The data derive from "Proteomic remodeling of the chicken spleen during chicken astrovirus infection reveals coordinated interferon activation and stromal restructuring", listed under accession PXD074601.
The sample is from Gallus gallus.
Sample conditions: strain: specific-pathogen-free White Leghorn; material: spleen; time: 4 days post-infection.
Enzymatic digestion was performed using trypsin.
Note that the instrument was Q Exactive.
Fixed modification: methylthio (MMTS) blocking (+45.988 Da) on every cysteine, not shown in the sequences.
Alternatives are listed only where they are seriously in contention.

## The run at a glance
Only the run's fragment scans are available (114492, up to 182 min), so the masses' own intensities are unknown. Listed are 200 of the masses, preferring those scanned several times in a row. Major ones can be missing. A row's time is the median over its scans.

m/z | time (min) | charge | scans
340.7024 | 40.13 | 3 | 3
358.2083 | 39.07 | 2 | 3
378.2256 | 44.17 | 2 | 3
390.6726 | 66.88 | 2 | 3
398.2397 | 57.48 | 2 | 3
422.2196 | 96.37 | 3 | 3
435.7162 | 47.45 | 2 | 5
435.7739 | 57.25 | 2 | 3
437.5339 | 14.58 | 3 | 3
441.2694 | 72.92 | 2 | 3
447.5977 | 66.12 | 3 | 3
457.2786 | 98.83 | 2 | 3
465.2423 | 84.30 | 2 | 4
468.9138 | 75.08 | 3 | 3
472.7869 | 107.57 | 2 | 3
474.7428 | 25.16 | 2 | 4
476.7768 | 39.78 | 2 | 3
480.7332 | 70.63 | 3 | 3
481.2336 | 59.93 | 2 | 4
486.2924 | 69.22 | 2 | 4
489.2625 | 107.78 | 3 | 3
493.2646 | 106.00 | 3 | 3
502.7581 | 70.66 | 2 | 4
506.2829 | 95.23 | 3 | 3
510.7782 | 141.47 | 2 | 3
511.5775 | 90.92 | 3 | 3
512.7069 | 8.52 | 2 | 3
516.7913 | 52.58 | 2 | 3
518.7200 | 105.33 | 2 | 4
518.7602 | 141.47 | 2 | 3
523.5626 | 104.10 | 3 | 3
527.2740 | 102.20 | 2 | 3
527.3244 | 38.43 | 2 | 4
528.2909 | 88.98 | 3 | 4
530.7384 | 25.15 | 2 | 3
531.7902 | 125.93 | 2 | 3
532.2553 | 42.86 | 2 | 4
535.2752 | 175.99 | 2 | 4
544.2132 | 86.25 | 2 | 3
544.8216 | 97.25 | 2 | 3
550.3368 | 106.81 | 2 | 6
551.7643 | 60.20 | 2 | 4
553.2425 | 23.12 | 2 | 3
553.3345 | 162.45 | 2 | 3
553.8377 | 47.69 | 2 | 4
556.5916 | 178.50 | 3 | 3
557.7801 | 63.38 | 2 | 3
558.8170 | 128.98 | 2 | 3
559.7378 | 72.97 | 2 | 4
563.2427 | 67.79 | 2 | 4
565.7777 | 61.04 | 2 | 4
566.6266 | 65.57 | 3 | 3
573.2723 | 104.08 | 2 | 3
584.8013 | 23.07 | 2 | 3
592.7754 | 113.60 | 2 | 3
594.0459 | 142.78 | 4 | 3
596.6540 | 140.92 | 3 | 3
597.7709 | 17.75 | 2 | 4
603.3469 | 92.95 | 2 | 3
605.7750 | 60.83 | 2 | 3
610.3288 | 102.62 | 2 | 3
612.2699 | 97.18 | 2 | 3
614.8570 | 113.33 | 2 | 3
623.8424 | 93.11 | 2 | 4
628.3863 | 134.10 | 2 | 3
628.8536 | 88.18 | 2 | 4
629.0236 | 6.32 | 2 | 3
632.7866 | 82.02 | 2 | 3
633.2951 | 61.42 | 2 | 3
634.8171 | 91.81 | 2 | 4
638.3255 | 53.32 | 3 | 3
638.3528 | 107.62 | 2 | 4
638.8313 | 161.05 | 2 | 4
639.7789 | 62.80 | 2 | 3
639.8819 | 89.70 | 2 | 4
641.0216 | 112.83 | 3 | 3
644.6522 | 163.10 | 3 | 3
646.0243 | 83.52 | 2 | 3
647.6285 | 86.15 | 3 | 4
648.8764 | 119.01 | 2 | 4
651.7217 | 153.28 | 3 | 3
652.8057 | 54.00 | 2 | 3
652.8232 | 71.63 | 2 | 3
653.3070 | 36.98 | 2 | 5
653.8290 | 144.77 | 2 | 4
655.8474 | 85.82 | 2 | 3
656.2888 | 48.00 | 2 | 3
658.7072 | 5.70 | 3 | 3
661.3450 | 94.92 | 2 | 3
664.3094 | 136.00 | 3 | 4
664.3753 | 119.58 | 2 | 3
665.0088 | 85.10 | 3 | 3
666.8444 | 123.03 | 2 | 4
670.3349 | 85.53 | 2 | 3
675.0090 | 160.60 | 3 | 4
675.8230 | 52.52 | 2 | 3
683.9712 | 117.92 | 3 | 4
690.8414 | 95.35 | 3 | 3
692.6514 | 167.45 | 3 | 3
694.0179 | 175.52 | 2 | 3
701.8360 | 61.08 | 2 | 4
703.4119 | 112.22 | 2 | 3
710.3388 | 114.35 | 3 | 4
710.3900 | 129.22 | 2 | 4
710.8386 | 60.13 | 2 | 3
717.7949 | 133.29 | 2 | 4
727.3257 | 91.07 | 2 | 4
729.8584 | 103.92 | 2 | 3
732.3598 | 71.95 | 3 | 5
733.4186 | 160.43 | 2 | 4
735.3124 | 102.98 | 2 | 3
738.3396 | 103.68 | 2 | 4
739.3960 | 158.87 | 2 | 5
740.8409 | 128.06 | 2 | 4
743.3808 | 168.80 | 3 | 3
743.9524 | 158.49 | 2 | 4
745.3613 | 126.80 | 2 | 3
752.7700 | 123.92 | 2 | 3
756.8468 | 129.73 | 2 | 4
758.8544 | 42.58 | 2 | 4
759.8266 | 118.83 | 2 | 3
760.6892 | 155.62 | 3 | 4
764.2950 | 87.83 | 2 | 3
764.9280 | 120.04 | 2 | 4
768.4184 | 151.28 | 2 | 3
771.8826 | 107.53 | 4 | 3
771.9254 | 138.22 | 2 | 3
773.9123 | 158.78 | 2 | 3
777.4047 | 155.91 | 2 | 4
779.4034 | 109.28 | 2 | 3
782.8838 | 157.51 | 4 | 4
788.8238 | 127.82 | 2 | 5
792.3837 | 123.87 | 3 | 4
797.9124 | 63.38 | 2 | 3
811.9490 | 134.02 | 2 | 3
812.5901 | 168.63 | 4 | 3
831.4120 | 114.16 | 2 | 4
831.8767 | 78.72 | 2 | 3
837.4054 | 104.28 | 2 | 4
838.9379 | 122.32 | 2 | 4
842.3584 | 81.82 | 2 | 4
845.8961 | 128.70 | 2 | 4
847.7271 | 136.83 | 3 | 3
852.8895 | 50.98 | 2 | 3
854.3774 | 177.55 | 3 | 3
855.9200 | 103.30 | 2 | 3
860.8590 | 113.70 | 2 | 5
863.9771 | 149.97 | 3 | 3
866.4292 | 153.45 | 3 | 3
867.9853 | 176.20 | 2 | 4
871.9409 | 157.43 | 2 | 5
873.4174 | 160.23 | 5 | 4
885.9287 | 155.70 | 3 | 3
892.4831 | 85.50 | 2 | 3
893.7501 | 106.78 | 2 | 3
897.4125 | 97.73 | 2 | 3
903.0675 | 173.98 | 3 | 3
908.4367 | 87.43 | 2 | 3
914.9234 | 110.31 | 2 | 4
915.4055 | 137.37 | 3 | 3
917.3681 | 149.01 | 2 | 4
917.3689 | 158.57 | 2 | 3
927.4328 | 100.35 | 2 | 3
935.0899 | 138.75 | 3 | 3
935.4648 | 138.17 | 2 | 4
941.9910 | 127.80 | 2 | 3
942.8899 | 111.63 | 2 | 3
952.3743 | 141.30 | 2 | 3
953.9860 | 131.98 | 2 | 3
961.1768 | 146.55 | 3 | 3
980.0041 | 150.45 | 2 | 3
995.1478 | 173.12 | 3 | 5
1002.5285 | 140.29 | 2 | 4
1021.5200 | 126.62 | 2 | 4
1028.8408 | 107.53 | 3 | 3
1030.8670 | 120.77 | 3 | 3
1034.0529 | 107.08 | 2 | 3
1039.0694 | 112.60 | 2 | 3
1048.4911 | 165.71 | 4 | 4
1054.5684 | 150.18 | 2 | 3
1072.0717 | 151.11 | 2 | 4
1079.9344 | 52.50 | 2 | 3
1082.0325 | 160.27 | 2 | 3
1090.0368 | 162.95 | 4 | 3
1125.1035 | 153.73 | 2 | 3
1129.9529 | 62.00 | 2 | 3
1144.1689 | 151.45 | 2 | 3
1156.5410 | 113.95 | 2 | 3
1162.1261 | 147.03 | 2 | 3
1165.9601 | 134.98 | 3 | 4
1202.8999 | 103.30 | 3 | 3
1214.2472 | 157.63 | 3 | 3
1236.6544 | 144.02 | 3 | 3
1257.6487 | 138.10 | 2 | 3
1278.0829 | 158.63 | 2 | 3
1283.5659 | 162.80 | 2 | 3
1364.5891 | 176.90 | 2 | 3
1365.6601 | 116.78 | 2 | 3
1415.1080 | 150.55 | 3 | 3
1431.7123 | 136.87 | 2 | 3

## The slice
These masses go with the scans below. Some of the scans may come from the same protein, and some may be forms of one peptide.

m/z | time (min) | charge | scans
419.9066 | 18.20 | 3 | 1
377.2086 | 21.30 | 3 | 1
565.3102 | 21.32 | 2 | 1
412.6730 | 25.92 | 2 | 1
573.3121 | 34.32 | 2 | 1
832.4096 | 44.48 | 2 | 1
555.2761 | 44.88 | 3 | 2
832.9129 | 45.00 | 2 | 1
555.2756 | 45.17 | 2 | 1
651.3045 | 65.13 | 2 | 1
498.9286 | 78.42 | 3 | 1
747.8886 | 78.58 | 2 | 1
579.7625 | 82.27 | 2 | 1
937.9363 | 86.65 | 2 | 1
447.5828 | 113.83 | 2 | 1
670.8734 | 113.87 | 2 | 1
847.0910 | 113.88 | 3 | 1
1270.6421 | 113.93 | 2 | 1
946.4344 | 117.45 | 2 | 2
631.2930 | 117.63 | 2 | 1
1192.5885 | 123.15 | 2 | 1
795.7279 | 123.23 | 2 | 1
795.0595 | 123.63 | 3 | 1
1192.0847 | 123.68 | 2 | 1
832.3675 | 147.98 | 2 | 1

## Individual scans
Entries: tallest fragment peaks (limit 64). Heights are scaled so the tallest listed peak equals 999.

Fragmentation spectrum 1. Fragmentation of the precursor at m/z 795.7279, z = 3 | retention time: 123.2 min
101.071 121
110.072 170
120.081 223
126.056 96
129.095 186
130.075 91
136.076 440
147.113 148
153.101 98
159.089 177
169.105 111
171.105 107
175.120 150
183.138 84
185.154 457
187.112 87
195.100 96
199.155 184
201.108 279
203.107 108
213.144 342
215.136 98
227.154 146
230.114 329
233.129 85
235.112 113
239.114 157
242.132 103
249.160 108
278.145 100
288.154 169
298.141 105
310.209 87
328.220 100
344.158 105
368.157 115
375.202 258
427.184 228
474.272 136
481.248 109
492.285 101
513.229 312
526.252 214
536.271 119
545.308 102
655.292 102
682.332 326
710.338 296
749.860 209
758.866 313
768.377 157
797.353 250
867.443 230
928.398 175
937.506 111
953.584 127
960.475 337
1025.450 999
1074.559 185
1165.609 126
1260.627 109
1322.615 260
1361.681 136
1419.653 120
Assigned peaks:
mz,ion
175.120,y(1) +R
682.332,y(5)
797.353,y(6) +D
928.398,y(7) +M
1025.450,y(8) +P
513.229,y(8)++
1322.615,y(11) +PTV
710.338,y(12)++ +P
758.866,y(13)++ +P
768.377,b(7)
867.443,b(8) +V
749.860,y(13)-H2O++
492.285,b(5)-H2O
298.141,internal-EPA
427.184,internal-EPAE
526.252,internal-PAEEV
136.076,Imm-Y
Best hit: VIEPAEEVPPPTVPMDYSWAR isolated at M+2 (prob. 90%)

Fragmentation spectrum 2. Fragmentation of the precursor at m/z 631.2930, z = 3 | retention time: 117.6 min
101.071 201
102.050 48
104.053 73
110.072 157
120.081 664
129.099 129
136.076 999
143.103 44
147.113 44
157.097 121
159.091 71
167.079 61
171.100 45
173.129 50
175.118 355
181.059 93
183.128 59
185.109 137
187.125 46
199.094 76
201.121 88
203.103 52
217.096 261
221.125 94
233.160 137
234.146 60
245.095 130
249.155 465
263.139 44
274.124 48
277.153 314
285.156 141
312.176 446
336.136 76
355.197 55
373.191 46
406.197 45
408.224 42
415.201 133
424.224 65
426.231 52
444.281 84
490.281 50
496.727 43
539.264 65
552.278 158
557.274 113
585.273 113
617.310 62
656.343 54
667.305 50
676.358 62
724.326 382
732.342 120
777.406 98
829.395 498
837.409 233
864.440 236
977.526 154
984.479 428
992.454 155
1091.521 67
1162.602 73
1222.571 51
Assigned peaks:
mz,ion
175.118,y(1) +R
312.176,y(2) +H
585.273,y(5) +TGD
732.342,y(6) +F
829.395,y(7) +P
415.201,y(7)++
992.454,y(8) +Y
496.727,y(8)++
1091.521,y(9) +V
1222.571,y(10) +M
406.197,y(7)-H2O++
263.139,internal-VY
274.124,internal-AAM
355.197,internal-PSVA
373.191,internal-VAAM
426.231,internal-PSVAA
557.274,internal-PSVAAM
104.053,Imm-M
110.072,Imm-H
120.081,Imm-F
136.076,Imm-Y
Best hit: DEPSVAAMVYPFTGDHR (prob. 99%)
Another precursor seems to contribute: VGQLSTWLAMR [z=2] - b(2) 157.097, b(3) 285.156, y(4) 490.281, y(5) 676.358, y(6) 777.406, y(7) 864.440, y(8) 977.526, y(10) 1162.602

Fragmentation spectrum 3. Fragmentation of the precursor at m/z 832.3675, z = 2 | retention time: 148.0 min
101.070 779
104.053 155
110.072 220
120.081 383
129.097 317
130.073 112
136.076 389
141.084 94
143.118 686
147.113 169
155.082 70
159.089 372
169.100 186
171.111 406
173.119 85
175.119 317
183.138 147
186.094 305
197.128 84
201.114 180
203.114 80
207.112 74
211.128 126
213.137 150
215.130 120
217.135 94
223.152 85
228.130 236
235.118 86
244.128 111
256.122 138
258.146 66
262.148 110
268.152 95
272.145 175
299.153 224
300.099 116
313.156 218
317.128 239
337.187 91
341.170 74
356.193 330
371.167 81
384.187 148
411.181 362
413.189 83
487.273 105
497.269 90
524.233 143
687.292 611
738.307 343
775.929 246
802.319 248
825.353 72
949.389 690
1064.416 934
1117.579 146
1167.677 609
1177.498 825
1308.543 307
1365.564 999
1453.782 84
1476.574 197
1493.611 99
Assigned peaks:
mz,ion
175.119,y(1) +R
262.148,y(2) +S
524.233,y(4) +IC
687.292,y(5) +Y
802.319,y(6) +D
949.389,y(7) +F
1064.416,y(8) +D
1177.498,y(9) +L
1308.543,y(10) +M
1365.564,y(11) +G
1493.611,y(12) +Q
171.111,b(2) +AV
356.193,b(4) +QG
1476.574,y(12)-NH3
738.307,y(12)-H2O++
143.118,a(2)
317.128,internal-QGM
101.070,Imm-Q
104.053,Imm-M
120.081,Imm-F
136.076,Imm-Y
Best hit: AVQGMLDFDYICSR (prob. 99%)

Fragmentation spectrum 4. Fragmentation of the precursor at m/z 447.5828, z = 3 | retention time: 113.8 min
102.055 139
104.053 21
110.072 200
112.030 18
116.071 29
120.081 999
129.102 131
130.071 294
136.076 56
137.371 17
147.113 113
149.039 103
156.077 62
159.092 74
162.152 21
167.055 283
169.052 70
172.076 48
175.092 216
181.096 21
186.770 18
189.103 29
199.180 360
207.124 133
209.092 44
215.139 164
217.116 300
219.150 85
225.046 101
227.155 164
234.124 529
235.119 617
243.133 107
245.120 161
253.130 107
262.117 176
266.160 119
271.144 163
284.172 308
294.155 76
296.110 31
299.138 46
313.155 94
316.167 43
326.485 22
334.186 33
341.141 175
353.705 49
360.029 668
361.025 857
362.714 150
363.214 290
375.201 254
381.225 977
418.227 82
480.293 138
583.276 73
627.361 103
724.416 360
Assigned peaks:
mz,ion
147.113,y(1) +K
284.172,y(2) +H
381.225,y(3) +P
480.293,y(4) +V
627.361,y(5) +F
724.416,y(6) +P
362.714,y(6)++
262.117,b(2) +NF
375.201,b(3) +L
129.102,y(1)-H2O
266.160,y(2)-H2O
363.214,y(3)-H2O
418.227,y(7)-H2O++
234.124,a(2)
334.186,internal-VPH
102.055,Imm-E
110.072,Imm-H
120.081,Imm-F
Best hit: NFLIEPFVPHK (prob. 99%)

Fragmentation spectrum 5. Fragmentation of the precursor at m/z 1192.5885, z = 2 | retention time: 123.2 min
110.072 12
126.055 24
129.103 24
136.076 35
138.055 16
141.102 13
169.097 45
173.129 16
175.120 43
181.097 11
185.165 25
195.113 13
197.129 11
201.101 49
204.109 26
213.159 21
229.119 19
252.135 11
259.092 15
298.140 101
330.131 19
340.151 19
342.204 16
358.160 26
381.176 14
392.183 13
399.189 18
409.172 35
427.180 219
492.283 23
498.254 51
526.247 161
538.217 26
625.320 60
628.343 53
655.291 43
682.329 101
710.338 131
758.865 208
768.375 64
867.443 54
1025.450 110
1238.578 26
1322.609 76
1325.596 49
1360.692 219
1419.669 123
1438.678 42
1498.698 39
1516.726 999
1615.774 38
Assigned peaks:
mz,ion
175.120,y(1) +R
682.329,y(5)
1025.450,y(8) +PMD
1322.609,y(11) +PTV
1419.669,y(12) +P
710.338,y(12)++
1516.726,y(13) +P
758.865,y(13)++
213.159,b(2) +VI
342.204,b(3) +E
768.375,b(7)
867.443,b(8) +V
492.283,b(5)-H2O
185.165,a(2)
141.102,internal-PA-CO
169.097,internal-PA
195.113,internal-PP
197.129,internal-VP
229.119,internal-EV
259.092,internal-EE
298.140,internal-EPA
330.131,internal-AEE
340.151,internal-EEV-H2O
358.160,internal-EEV
427.180,internal-EPAE
526.247,internal-PAEEV
136.076,Imm-Y
Best hit: VIEPAEEVPPPTVPMDYSWAR isolated at M+1 (prob. 90%)

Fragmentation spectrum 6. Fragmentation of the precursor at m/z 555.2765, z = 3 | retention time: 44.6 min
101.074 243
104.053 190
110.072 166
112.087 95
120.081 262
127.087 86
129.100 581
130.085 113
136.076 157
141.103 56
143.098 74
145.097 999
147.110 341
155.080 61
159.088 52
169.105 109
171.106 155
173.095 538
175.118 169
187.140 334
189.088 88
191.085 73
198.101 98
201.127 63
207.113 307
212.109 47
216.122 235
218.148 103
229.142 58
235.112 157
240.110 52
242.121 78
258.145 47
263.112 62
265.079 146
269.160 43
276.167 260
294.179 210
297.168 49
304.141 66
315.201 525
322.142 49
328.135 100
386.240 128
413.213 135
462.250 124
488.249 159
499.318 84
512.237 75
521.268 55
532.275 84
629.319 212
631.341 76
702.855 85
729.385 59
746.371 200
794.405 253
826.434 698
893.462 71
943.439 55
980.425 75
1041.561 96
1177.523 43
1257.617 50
Assigned peaks:
mz,ion
147.110,y(1) +K
218.148,y(2) +A
315.201,y(3) +P
386.240,y(4) +A
499.318,y(5) +I
729.385,y(7) +DD
826.434,y(8) +P
1041.561,y(10) +SK
1257.617,y(12) +SE
629.319,y(12)++
702.855,y(13)++ +F
746.371,y(14)++ +S
173.095,b(2) +TA
130.085,y(1)-NH3
201.127,y(2)-NH3
155.080,b(2)-H2O
145.097,a(2)
322.142,internal-SFS
512.237,internal-PDDIA
120.081,Imm-F
Best hit: TASFSESKPDDIAPAK (prob. 99%)

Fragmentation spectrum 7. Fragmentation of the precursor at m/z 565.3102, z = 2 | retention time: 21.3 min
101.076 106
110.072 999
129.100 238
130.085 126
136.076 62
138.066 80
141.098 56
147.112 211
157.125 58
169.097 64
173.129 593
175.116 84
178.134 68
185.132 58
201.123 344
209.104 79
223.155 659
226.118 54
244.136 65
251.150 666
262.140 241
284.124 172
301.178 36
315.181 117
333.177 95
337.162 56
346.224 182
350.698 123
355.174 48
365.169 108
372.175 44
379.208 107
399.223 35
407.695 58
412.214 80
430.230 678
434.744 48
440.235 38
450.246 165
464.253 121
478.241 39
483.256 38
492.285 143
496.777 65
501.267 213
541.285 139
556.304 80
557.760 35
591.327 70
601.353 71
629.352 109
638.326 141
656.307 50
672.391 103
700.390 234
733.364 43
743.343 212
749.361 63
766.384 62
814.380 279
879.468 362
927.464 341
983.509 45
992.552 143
Assigned peaks:
mz,ion
147.112,y(1) +K
262.140,y(2) +D
333.177,y(3) +A
430.230,y(4) +P
501.267,y(5) +A
638.326,y(6) +H
766.384,y(7) +Q
879.468,y(8) +L
440.235,y(8)++
992.552,y(9) +L
496.777,y(9)++
251.150,b(2) +HL
629.352,b(5) +LQH
315.181,b(5)++
700.390,b(6) +A
350.698,b(6)++
399.223,b(7)++ +P
434.744,b(8)++ +A
983.509,b(9) +D
130.085,y(1)-NH3
412.214,y(4)-H2O
483.256,y(5)-H2O
749.361,y(7)-NH3
346.224,b(3)-H2O
223.155,a(2)
601.353,a(5)
672.391,a(6)
556.304,precursor-H2O++
169.097,internal-AP
209.104,internal-HA
284.124,internal-PAD
337.162,internal-QHA
379.208,internal-LQH
450.246,internal-LQHA
110.072,Imm-H
Best hit: HLLQHAPADK (prob. 99%)

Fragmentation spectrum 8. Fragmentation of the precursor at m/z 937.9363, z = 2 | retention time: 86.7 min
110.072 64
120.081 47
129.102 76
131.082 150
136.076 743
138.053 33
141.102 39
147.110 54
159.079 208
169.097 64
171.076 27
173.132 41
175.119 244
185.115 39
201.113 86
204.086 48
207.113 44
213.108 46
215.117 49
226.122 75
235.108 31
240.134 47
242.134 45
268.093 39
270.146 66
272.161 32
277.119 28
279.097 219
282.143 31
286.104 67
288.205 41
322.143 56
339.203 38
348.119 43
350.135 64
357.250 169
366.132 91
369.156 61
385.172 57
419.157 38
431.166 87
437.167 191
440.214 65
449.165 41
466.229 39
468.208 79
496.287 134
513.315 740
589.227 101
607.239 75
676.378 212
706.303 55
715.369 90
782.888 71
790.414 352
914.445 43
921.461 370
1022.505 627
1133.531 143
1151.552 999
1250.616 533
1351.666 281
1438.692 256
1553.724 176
Assigned peaks:
mz,ion
175.119,y(1) +R
288.205,y(2) +I
513.315,y(4) +PQ
676.378,y(5) +Y
790.414,y(6) +N
921.461,y(7) +M
1022.505,y(8) +T
1151.552,y(9) +E
1250.616,y(10) +V
1351.666,y(11) +T
1438.692,y(12) +S
1553.724,y(13) +D
159.079,b(2) +SA
322.143,b(3) +Y
437.167,b(4) +D
496.287,y(4)-NH3
1133.531,y(9)-H2O
419.157,b(4)-H2O
607.239,b(6)-H2O
706.303,b(7)-H2O
131.082,a(2)
207.113,internal-AY-CO
235.108,internal-AY
279.097,internal-YD
339.203,internal-PQI
348.119,internal-YDS-H2O
350.135,internal-AYD
366.132,internal-YDS
136.076,Imm-Y
Best hit: SAYDSTVETMNYPQIR (prob. 99%)

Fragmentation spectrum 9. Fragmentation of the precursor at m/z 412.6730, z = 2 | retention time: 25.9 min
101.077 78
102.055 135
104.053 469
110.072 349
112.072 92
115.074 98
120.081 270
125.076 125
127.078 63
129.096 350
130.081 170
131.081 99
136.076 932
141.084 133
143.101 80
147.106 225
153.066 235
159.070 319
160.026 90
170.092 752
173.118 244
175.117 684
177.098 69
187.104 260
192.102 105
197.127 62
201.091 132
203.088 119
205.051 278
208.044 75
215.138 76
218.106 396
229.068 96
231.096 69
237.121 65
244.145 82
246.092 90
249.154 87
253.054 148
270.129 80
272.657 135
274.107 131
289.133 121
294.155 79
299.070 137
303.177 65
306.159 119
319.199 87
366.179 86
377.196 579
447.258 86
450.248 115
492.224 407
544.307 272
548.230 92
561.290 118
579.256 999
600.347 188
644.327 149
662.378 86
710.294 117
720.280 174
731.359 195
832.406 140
Assigned peaks:
mz,ion
175.117,y(1) +R
306.159,y(2) +M
377.196,y(3) +A
492.224,y(4) +D
579.256,y(5) +S
710.294,y(6) +M
246.092,b(2) +NM
289.133,y(2)-NH3
229.068,b(2)-NH3
104.053,Imm-M
Best hit: NMSDAMR (prob. 99%)

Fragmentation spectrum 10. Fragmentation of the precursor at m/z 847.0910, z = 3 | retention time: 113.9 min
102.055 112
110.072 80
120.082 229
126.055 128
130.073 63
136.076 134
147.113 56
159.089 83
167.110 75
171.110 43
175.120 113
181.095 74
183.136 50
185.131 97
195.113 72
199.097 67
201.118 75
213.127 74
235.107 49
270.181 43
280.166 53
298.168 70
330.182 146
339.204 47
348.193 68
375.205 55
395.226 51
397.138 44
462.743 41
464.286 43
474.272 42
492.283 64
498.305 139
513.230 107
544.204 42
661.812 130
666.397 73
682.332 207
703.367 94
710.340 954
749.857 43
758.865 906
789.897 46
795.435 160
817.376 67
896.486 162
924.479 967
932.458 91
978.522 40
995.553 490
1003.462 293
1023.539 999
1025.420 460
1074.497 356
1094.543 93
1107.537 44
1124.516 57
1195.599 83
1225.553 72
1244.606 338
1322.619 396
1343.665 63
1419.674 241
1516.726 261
Assigned peaks:
mz,ion
175.120,y(1) +R
682.332,y(5)
513.230,y(8)++ +PMD
1124.516,y(9) +V
1225.553,y(10) +T
1322.619,y(11) +P
661.812,y(11)++
1419.674,y(12) +P
710.340,y(12)++
1516.726,y(13) +P
758.865,y(13)++
185.131,b(3)++ +RVI
498.305,b(4) +E
666.397,b(6) +PA
795.435,b(7) +E
924.479,b(8) +E
462.743,b(8)++
1023.539,b(9) +V
749.857,y(13)-H2O++
896.486,a(8)
995.553,a(9)
195.113,internal-PP
395.226,internal-PPTV
492.283,internal-PPPTV
102.055,Imm-E
136.076,Imm-Y
Best hit: RVIEPAEEVPPPTVPMDYSWAR (prob. 99%)

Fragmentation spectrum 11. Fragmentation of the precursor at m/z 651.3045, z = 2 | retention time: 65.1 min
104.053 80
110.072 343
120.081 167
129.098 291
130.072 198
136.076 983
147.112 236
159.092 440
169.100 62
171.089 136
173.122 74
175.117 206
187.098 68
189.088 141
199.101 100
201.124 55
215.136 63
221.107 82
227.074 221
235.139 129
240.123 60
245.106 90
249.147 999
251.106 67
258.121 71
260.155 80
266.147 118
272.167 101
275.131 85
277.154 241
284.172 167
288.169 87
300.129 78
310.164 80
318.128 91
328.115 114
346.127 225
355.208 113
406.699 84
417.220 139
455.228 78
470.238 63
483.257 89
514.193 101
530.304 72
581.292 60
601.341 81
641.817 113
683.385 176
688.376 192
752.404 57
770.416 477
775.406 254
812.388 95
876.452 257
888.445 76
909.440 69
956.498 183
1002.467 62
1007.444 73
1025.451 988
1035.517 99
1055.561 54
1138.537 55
Assigned peaks:
mz,ion
175.117,y(1) +R
417.220,y(3) +QN
530.304,y(4) +I
601.341,y(5) +A
688.376,y(6) +S
775.406,y(7) +S
876.452,y(8) +T
1025.451,y(9) +C
1138.537,y(10) +I
277.154,b(2) +YI
1007.444,y(9)-H2O
136.076,Imm-Y
Best hit: YICTSSAIQNR (prob. 99%)

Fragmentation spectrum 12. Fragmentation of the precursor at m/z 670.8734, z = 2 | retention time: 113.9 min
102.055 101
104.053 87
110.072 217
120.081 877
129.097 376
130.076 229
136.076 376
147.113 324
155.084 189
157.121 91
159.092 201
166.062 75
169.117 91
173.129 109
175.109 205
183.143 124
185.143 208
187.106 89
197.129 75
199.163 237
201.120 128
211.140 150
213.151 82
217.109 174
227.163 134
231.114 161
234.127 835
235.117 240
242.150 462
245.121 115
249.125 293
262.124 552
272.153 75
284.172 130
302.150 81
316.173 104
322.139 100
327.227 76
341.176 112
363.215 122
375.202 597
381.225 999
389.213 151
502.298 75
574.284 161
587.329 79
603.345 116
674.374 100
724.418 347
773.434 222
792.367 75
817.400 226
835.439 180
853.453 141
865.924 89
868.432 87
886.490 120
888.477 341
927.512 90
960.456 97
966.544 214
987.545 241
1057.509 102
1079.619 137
The same neutral mass as scan 4, at another charge and at about the same time. The peaks in common include scan 4's b(2), b(3), y(1), y(2), y(3) and y(6).
Assigned peaks:
mz,ion
147.113,y(1) +K
284.172,y(2) +H
381.225,y(3) +P
724.418,y(6) +PFV
853.453,y(7) +E
966.544,y(8) +I
1079.619,y(9) +L
262.124,b(2) +NF
375.202,b(3) +L
363.215,y(3)-H2O
835.439,y(7)-H2O
234.127,a(2)
197.129,internal-VP
235.117,internal-PH
102.055,Imm-E
110.072,Imm-H
120.081,Imm-F
Best hit: NFLIEPFVPHK (prob. 99%)

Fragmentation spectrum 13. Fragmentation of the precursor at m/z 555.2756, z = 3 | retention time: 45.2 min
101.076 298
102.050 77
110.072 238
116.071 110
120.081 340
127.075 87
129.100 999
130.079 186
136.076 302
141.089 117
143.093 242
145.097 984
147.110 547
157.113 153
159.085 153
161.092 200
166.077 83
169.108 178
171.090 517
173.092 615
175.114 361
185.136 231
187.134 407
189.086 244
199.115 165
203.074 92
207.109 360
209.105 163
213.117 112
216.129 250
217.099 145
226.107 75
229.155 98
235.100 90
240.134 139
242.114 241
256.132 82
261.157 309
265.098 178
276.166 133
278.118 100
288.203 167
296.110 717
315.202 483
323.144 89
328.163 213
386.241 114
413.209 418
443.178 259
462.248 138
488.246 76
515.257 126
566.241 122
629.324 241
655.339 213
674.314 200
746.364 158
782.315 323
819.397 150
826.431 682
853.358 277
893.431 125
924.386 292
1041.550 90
The same precursor as scan 6. Shared peaks include that scan's b(2), y(1), y(3), y(4), y(8), y(10), y(12)++ and y(14)++.
Assigned peaks:
mz,ion
147.110,y(1) +K
315.202,y(3) +PA
386.241,y(4) +A
826.431,y(8)
1041.550,y(10) +SK
629.324,y(12)++ +SE
746.364,y(14)++ +SF
173.092,b(2) +TA
129.100,y(1)-H2O
242.114,b(3)-H2O
145.097,a(2)
240.134,internal-APA
120.081,Imm-F
Best hit: TASFSESKPDDIAPAK (prob. 90%)

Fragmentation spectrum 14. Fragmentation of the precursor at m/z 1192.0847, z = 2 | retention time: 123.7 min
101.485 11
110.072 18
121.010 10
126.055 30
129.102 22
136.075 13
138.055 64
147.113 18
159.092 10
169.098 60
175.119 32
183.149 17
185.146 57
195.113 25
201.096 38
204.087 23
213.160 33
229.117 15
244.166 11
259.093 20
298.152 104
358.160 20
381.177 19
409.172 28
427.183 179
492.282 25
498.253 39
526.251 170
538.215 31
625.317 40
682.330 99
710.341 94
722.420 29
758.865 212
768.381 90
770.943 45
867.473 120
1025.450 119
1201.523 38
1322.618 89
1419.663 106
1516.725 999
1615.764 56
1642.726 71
Compared with scan 10, this peptide measures about 156.10 Da lighter. Recurring here: that scan's y(1), y(5), y(11), y(12), y(12)++, y(13) and y(13)++. Moved by the same mass: that scan's b(8) to 768.381 (b(7) here).
Assigned peaks:
mz,ion
175.119,y(1) +R
682.330,y(5)
1025.450,y(8) +PMD
1322.618,y(11) +PTV
1419.663,y(12) +P
710.341,y(12)++
1516.725,y(13) +P
758.865,y(13)++
213.160,b(2) +VI
768.381,b(7)
492.282,b(5)-H2O
169.098,internal-PA
195.113,internal-PP
229.117,internal-EV
259.093,internal-EE
358.160,internal-EEV
427.183,internal-EPAE
526.251,internal-PAEEV
136.075,Imm-Y
159.092,Imm-W
Best hit: VIEPAEEVPPPTVPMDYSWAR (prob. 90%)

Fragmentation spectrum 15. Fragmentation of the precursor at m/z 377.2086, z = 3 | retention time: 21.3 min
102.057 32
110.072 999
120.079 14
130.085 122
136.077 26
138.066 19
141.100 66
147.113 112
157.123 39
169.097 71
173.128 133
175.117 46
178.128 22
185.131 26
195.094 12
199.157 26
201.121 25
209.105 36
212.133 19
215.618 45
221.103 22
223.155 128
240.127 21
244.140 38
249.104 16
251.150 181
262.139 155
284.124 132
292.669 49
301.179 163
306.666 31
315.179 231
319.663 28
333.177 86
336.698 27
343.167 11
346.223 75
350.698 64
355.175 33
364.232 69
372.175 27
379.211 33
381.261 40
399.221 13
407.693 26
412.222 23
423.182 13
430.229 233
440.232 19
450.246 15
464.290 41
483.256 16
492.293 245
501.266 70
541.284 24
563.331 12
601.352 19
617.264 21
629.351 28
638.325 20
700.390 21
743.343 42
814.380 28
The same neutral mass as scan 7, in a different charge state and at about the same time. The peaks in common include that scan's b(6)++, b(7)++, y(1), y(2), y(3), y(4), y(5) and y(6).
Assigned peaks:
mz,ion
147.113,y(1) +K
262.139,y(2) +D
333.177,y(3) +A
430.229,y(4) +P
215.618,y(4)++
501.266,y(5) +A
638.325,y(6) +H
319.663,y(6)++
251.150,b(2) +HL
364.232,b(3) +L
492.293,b(4) +Q
629.351,b(5) +H
315.179,b(5)++
700.390,b(6) +A
350.698,b(6)++
399.221,b(7)++ +P
130.085,y(1)-NH3
412.222,y(4)-H2O
483.256,y(5)-H2O
346.223,b(3)-H2O
306.666,b(5)-NH3++
223.155,a(2)
601.352,a(5)
169.097,internal-AP
209.105,internal-HA
284.124,internal-PAD
379.211,internal-LQH
450.246,internal-LQHA
110.072,Imm-H
Best hit: HLLQHAPADK (prob. 99%)

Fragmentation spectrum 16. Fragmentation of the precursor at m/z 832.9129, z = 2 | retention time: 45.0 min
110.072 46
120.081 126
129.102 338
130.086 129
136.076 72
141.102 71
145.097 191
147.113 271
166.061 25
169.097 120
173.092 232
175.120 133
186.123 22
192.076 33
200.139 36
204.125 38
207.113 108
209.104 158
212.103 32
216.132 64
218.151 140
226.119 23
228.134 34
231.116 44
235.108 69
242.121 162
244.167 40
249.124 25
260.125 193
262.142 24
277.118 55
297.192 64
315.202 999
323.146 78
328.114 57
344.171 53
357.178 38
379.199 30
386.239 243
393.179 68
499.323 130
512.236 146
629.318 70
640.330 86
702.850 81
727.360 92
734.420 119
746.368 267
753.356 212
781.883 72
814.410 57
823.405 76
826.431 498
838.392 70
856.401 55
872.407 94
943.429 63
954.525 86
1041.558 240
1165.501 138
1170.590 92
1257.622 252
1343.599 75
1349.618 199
Assigned peaks:
mz,ion
147.113,y(1) +K
218.151,y(2) +A
315.202,y(3) +P
386.239,y(4) +A
499.323,y(5) +I
826.431,y(8) +PDD
954.525,y(9) +K
1041.558,y(10) +S
1170.590,y(11) +E
1257.622,y(12) +S
629.318,y(12)++
702.850,y(13)++ +F
746.368,y(14)++ +S
781.883,y(15)++ +A
173.092,b(2) +TA
260.125,b(3) +S
838.392,b(8)
1165.501,b(11) +PDD
1349.618,b(13) +IA
129.102,y(1)-H2O
130.086,y(1)-NH3
200.139,y(2)-H2O
297.192,y(3)-H2O
145.097,a(2)
823.405,precursor-H2O++
141.102,internal-AP-CO
169.097,internal-AP
207.113,internal-SF-CO
216.132,internal-SK
235.108,internal-SF
328.114,internal-PDD
393.179,internal-ASFS
512.236,internal-PDDIA
120.081,Imm-F
Best hit: TASFSESKPDDIAPAK isolated at M+1 (prob. 99%)

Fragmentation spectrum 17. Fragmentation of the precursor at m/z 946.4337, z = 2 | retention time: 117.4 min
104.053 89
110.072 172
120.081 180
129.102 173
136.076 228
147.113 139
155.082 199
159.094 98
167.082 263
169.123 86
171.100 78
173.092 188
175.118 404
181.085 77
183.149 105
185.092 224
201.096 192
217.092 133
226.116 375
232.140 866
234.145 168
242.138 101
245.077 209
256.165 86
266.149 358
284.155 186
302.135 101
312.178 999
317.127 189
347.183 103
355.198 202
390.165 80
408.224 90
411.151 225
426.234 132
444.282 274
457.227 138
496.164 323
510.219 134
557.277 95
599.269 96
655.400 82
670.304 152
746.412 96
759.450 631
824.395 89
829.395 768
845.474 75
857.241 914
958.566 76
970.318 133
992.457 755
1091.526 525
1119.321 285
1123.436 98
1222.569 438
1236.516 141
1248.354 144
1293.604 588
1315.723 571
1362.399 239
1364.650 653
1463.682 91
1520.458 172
The same neutral mass as scan 2, at another charge and at about the same time. Shared peaks include that scan's y(1), y(2), y(7), y(8), y(9) and y(10).
Assigned peaks:
mz,ion
175.118,y(1) +R
312.178,y(2) +H
829.395,y(7)
992.457,y(8) +Y
1091.526,y(9) +V
1222.569,y(10) +M
1293.604,y(11) +A
1364.650,y(12) +A
824.395,y(15)++ +PSV
245.077,b(2) +DE
599.269,b(6)
670.304,b(7) +A
411.151,b(4)-H2O
510.219,b(5)-H2O
167.082,internal-PS-H2O
185.092,internal-PS
355.198,internal-PSVA
426.234,internal-PSVAA
557.277,internal-PSVAAM
104.053,Imm-M
110.072,Imm-H
120.081,Imm-F
136.076,Imm-Y
Best hit: DEPSVAAMVYPFTGDHR (prob. 99%)

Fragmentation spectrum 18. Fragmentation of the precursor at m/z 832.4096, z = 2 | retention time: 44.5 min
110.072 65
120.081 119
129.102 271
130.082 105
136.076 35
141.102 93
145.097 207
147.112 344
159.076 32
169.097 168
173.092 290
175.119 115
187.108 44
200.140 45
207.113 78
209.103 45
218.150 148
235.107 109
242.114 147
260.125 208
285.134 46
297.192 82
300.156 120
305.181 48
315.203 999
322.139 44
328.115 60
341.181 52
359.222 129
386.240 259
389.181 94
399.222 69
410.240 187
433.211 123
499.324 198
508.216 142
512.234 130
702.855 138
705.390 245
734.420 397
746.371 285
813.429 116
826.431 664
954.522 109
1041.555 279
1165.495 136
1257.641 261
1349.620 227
Same neutral mass as scan 13, in a different charge state. The peaks in common include scan 13's b(2), y(1), y(3), y(4), y(8), y(10) and y(14)++.
Assigned peaks:
mz,ion
147.112,y(1) +K
218.150,y(2) +A
315.203,y(3) +P
386.240,y(4) +A
499.324,y(5) +I
826.431,y(8) +PDD
954.522,y(9) +K
1041.555,y(10) +S
1257.641,y(12) +SE
702.855,y(13)++ +F
746.371,y(14)++ +S
173.092,b(2) +TA
260.125,b(3) +S
1165.495,b(11)
1349.620,b(13) +IA
129.102,y(1)-H2O
200.140,y(2)-H2O
297.192,y(3)-H2O
242.114,b(3)-H2O
389.181,b(4)-H2O
145.097,a(2)
141.102,internal-AP-CO
159.076,internal-AS
169.097,internal-AP
207.113,internal-SF-CO
235.107,internal-SF
300.156,internal-DIA
322.139,internal-SFS
328.115,internal-PDD
341.181,internal-KPD
512.234,internal-PDDIA
120.081,Imm-F
Best hit: TASFSESKPDDIAPAK (prob. 99%)

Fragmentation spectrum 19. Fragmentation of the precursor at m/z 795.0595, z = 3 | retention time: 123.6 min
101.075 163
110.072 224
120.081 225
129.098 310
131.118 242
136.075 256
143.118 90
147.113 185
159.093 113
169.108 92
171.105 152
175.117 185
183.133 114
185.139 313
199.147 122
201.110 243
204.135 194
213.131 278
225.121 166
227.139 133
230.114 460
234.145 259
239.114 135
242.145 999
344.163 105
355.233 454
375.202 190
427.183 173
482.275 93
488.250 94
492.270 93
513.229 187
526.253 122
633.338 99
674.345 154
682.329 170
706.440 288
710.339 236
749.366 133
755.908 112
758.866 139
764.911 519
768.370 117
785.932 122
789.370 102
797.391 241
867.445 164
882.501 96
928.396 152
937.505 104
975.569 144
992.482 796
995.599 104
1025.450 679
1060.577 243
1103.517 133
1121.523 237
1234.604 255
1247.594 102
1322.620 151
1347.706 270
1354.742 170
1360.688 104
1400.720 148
Same neutral mass as scan 14, in a different charge state and at about the same time. Shared peaks include scan 14's b(7), y(1), y(5), y(8), y(11), y(12)++ and y(13)++.
Assigned peaks:
mz,ion
175.117,y(1) +R
682.329,y(5)
928.396,y(7) +MD
1025.450,y(8) +P
513.229,y(8)++
1322.620,y(11) +PTV
710.339,y(12)++ +P
758.866,y(13)++ +P
768.370,b(7)
867.445,b(8) +V
136.075,Imm-Y
159.093,Imm-W
Best hit: VIEPAEEVPPPTVPMDYSWAR (prob. 90%)

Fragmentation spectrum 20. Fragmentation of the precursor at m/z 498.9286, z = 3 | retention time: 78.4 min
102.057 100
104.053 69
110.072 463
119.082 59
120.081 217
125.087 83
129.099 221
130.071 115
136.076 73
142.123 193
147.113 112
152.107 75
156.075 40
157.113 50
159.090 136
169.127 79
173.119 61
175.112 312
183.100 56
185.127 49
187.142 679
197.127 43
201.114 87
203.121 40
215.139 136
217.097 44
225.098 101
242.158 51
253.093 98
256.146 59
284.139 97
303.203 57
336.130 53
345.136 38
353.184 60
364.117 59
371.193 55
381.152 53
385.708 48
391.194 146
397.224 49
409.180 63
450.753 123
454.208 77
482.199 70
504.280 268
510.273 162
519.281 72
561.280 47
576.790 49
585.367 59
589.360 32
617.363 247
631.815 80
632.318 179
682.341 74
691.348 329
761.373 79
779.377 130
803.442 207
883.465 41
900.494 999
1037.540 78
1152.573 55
Assigned peaks:
mz,ion
391.194,y(3) +SER
504.280,y(4) +L
617.363,y(5) +L
803.442,y(6) +W
900.494,y(7) +P
450.753,y(7)++
519.281,y(8)++ +H
1152.573,y(9) +D
576.790,y(9)++
691.348,y(11)++ +TQ
215.139,b(2) +LT
883.465,y(7)-NH3
510.273,y(8)-H2O++
631.815,y(10)-H2O++
682.341,y(11)-H2O++
197.127,b(2)-H2O
187.142,a(2)
225.098,internal-DH-CO
253.093,internal-DH
256.146,internal-PW-CO
284.139,internal-PW
381.152,internal-QDH
397.224,internal-PWL
482.199,internal-TQDH
110.072,Imm-H
159.090,Imm-W
Best hit: LTQDHPWLLSER (prob. 99%)

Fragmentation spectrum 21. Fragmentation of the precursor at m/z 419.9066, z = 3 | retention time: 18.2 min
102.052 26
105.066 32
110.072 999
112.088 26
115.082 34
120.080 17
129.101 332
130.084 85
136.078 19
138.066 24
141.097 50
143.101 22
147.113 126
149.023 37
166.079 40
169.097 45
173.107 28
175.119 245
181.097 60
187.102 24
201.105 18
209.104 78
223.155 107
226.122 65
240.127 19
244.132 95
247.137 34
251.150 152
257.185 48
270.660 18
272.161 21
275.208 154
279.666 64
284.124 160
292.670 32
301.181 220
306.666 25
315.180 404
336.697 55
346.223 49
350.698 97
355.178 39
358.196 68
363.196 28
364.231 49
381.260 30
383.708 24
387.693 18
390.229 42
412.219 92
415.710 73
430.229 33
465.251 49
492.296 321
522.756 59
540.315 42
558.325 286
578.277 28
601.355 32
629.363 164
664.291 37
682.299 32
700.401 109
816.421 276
Against scan 7, this peptide measures about 128.09 Da heavier. Shared peaks include that scan's b(2), b(5), b(5)++, b(6), b(6)++ and y(1). Shifted by that mass: that scan's y(2) to 390.229 (y(3) here), y(4) to 558.325 (y(5) here).
Assigned peaks:
mz,ion
147.113,y(1) +K
275.208,y(2) +K
390.229,y(3) +D
558.325,y(5) +PA
279.666,y(5)++
383.708,y(7)++ +HA
251.150,b(2) +HL
364.231,b(3) +L
492.296,b(4) +Q
629.363,b(5) +H
315.180,b(5)++
700.401,b(6) +A
350.698,b(6)++
129.101,y(1)-H2O
130.084,y(1)-NH3
540.315,y(5)-H2O
270.660,y(5)-H2O++
346.223,b(3)-H2O
306.666,b(5)-NH3++
223.155,a(2)
601.355,a(5)
169.097,internal-AP
209.104,internal-HA
244.132,internal-DK
284.124,internal-PAD
412.219,internal-PADK
110.072,Imm-H
Best hit: HLLQHAPADKK (prob. 99%)

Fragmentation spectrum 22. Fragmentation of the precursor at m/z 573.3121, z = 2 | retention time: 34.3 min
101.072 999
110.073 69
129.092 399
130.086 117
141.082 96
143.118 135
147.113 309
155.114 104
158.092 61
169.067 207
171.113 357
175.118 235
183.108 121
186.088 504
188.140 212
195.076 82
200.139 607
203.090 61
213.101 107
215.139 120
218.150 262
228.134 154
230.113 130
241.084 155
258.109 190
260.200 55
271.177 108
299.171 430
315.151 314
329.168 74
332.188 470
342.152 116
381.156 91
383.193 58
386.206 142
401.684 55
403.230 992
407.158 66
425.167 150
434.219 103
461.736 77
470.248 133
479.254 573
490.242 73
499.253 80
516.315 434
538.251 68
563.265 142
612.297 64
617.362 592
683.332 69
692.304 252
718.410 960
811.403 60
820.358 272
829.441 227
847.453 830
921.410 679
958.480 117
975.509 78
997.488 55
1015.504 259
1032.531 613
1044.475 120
Assigned peaks:
mz,ion
147.113,y(1) +K
218.150,y(2) +A
403.230,y(4) +AN
516.315,y(5) +I
617.362,y(6) +T
718.410,y(7) +T
847.453,y(8) +E
975.509,y(9) +Q
1032.531,y(10) +G
171.113,b(2) +LG
299.171,b(3) +Q
130.086,y(1)-NH3
200.139,y(2)-H2O
386.206,y(4)-NH3
829.441,y(8)-H2O
958.480,y(9)-NH3
479.254,y(9)-H2O++
1015.504,y(10)-NH3
612.297,b(6)-H2O
143.118,a(2)
271.177,a(3)
158.092,internal-GQ-CO
186.088,internal-GQ
215.139,internal-TI
230.113,internal-QE-CO
258.109,internal-QE
101.072,Imm-Q
Best hit: LGQETTIANAK (prob. 99%)

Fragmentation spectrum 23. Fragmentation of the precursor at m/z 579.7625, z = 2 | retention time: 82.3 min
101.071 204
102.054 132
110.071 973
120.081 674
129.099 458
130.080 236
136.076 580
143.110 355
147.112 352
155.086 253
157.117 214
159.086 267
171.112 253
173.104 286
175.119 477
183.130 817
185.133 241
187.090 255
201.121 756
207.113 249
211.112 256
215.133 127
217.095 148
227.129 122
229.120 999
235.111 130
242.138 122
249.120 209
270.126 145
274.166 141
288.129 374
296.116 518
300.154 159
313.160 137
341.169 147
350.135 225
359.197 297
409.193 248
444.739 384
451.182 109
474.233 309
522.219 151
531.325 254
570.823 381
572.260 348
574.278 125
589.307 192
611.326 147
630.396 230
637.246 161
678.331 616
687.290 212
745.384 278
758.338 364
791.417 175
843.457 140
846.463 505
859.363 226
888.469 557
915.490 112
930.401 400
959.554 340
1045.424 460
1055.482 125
Assigned peaks:
mz,ion
147.112,y(1) +K
409.193,y(3) +IC
572.260,y(4) +Y
687.290,y(5) +D
859.363,y(7) +TA
930.401,y(8) +A
1045.424,y(9) +D
229.120,b(2) +ID
300.154,b(3) +A
211.112,b(2)-H2O
201.121,a(2)
350.135,internal-ADY
451.182,internal-TADY
136.076,Imm-Y
Best hit: IDATADYICK (prob. 99%)

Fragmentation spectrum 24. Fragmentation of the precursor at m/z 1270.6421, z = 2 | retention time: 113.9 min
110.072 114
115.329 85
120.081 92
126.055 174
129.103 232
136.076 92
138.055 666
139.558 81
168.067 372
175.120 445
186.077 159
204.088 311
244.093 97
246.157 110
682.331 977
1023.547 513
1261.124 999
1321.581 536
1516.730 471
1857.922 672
Assigned peaks:
mz,ion
175.120,y(1) +R
246.157,y(2) +A
682.331,y(5) +YSW
1516.730,y(13)
1023.547,b(9)
1857.922,b(17)
1261.124,precursor-H2O++
136.076,Imm-Y
Best hit: RVIEPAEEVPPPTVPMDYSWAR isolated at M+1 (prob. 60%) / anything else (prob. 40%)

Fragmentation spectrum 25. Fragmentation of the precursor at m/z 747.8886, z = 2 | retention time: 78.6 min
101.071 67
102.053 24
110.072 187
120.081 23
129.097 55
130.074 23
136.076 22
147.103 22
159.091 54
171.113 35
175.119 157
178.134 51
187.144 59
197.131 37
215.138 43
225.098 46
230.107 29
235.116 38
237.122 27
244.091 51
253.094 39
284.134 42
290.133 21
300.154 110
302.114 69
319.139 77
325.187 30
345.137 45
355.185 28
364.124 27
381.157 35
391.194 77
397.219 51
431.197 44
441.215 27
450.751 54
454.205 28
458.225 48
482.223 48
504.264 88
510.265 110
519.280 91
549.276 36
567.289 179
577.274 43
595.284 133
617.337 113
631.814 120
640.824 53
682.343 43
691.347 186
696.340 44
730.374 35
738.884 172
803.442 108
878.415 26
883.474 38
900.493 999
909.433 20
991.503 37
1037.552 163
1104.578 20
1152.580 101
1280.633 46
The same neutral mass as scan 20, at another charge and at about the same time. Recurring here: scan 20's b(2), y(3), y(6), y(7), y(7)++, y(8)++, y(9) and y(11)++.
Assigned peaks:
mz,ion
175.119,y(1) +R
391.194,y(3) +SE
803.442,y(6) +WLL
900.493,y(7) +P
450.751,y(7)++
1037.552,y(8) +H
519.280,y(8)++
1152.580,y(9) +D
1280.633,y(10) +Q
640.824,y(10)++
691.347,y(11)++ +T
215.138,b(2) +LT
458.225,b(4) +QD
595.284,b(5) +H
878.415,b(7) +PW
991.503,b(8) +L
1104.578,b(9) +L
883.474,y(7)-NH3
631.814,y(10)-H2O++
682.343,y(11)-H2O++
197.131,b(2)-H2O
325.187,b(3)-H2O
577.274,b(5)-H2O
431.197,b(7)-NH3++
187.144,a(2)
567.289,a(5)
738.884,precursor-H2O++
225.098,internal-DH-CO
244.091,internal-QD
253.094,internal-DH
345.137,internal-TQD
101.071,Imm-Q
102.053,Imm-E
110.072,Imm-H
159.091,Imm-W
Best hit: LTQDHPWLLSER (prob. 99%)

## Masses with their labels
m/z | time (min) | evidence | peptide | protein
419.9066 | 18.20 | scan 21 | HLLQHAPADKK | ATP-citrate synthase (Q5F3V2)
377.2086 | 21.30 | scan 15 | HLLQHAPADK | ATP-citrate synthase (Q5F3V2)
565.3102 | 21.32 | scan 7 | HLLQHAPADK | ATP-citrate synthase (Q5F3V2)
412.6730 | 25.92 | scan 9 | NMSDAMR | ATP-citrate synthase (Q5F3V2)
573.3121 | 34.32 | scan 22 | LGQETTIANAK | ATP-citrate synthase (Q5F3V2)
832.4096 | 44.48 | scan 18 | TASFSESKPDDIAPAK | ATP-citrate synthase (Q5F3V2)
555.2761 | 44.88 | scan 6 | TASFSESKPDDIAPAK | ATP-citrate synthase (Q5F3V2)
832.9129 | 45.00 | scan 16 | TASFSESKPDDIAPAK isolated at M+1 | ATP-citrate synthase (Q5F3V2)
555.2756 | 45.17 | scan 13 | TASFSESKPDDIAPAK | ATP-citrate synthase (Q5F3V2)
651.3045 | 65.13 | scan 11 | YICTSSAIQNR | ATP-citrate synthase (Q5F3V2)
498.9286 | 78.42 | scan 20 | LTQDHPWLLSER | ATP-citrate synthase (Q5F3V2)
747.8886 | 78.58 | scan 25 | LTQDHPWLLSER | ATP-citrate synthase (Q5F3V2)
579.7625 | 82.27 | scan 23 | IDATADYICK | ATP-citrate synthase (Q5F3V2)
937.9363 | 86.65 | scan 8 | SAYDSTVETMNYPQIR | ATP-citrate synthase (Q5F3V2)
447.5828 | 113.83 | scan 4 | NFLIEPFVPHK | ATP-citrate synthase (Q5F3V2)
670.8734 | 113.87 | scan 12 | NFLIEPFVPHK | ATP-citrate synthase (Q5F3V2)
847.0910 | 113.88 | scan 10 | RVIEPAEEVPPPTVPMDYSWAR | ATP-citrate synthase (Q5F3V2)
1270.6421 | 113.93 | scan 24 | RVIEPAEEVPPPTVPMDYSWAR isolated at M+1 (uncertain) | ATP-citrate synthase (Q5F3V2), if the peptide is right
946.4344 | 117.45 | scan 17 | DEPSVAAMVYPFTGDHR | ATP-citrate synthase (Q5F3V2)
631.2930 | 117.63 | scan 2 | DEPSVAAMVYPFTGDHR | ATP-citrate synthase (Q5F3V2)
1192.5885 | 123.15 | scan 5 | VIEPAEEVPPPTVPMDYSWAR isolated at M+1 | ATP-citrate synthase (Q5F3V2)
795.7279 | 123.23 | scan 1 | VIEPAEEVPPPTVPMDYSWAR isolated at M+2 | ATP-citrate synthase (Q5F3V2)
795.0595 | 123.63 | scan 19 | VIEPAEEVPPPTVPMDYSWAR | ATP-citrate synthase (Q5F3V2)
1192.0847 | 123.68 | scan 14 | VIEPAEEVPPPTVPMDYSWAR | ATP-citrate synthase (Q5F3V2)
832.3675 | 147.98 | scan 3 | AVQGMLDFDYICSR | ATP-citrate synthase (Q5F3V2)

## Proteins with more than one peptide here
- Scans 1, 2, 3, 4, 5, 6, 7, 8, 9, 10, 11, 12, 13, 14, 15, 16, 17, 18, 19, 20, 21, 22, 23 and 25: 14 peptides of ATP-citrate synthase (RCJMB04_6f14, Q5F3V2). These scans cover residues 18-28, 43-54, 89-99, 104-114, 168-178, 221-230, 453-468, 508-538, 555-561, 577-592 and 808-829 of its 1101 residues. Scan 24 may belong here too.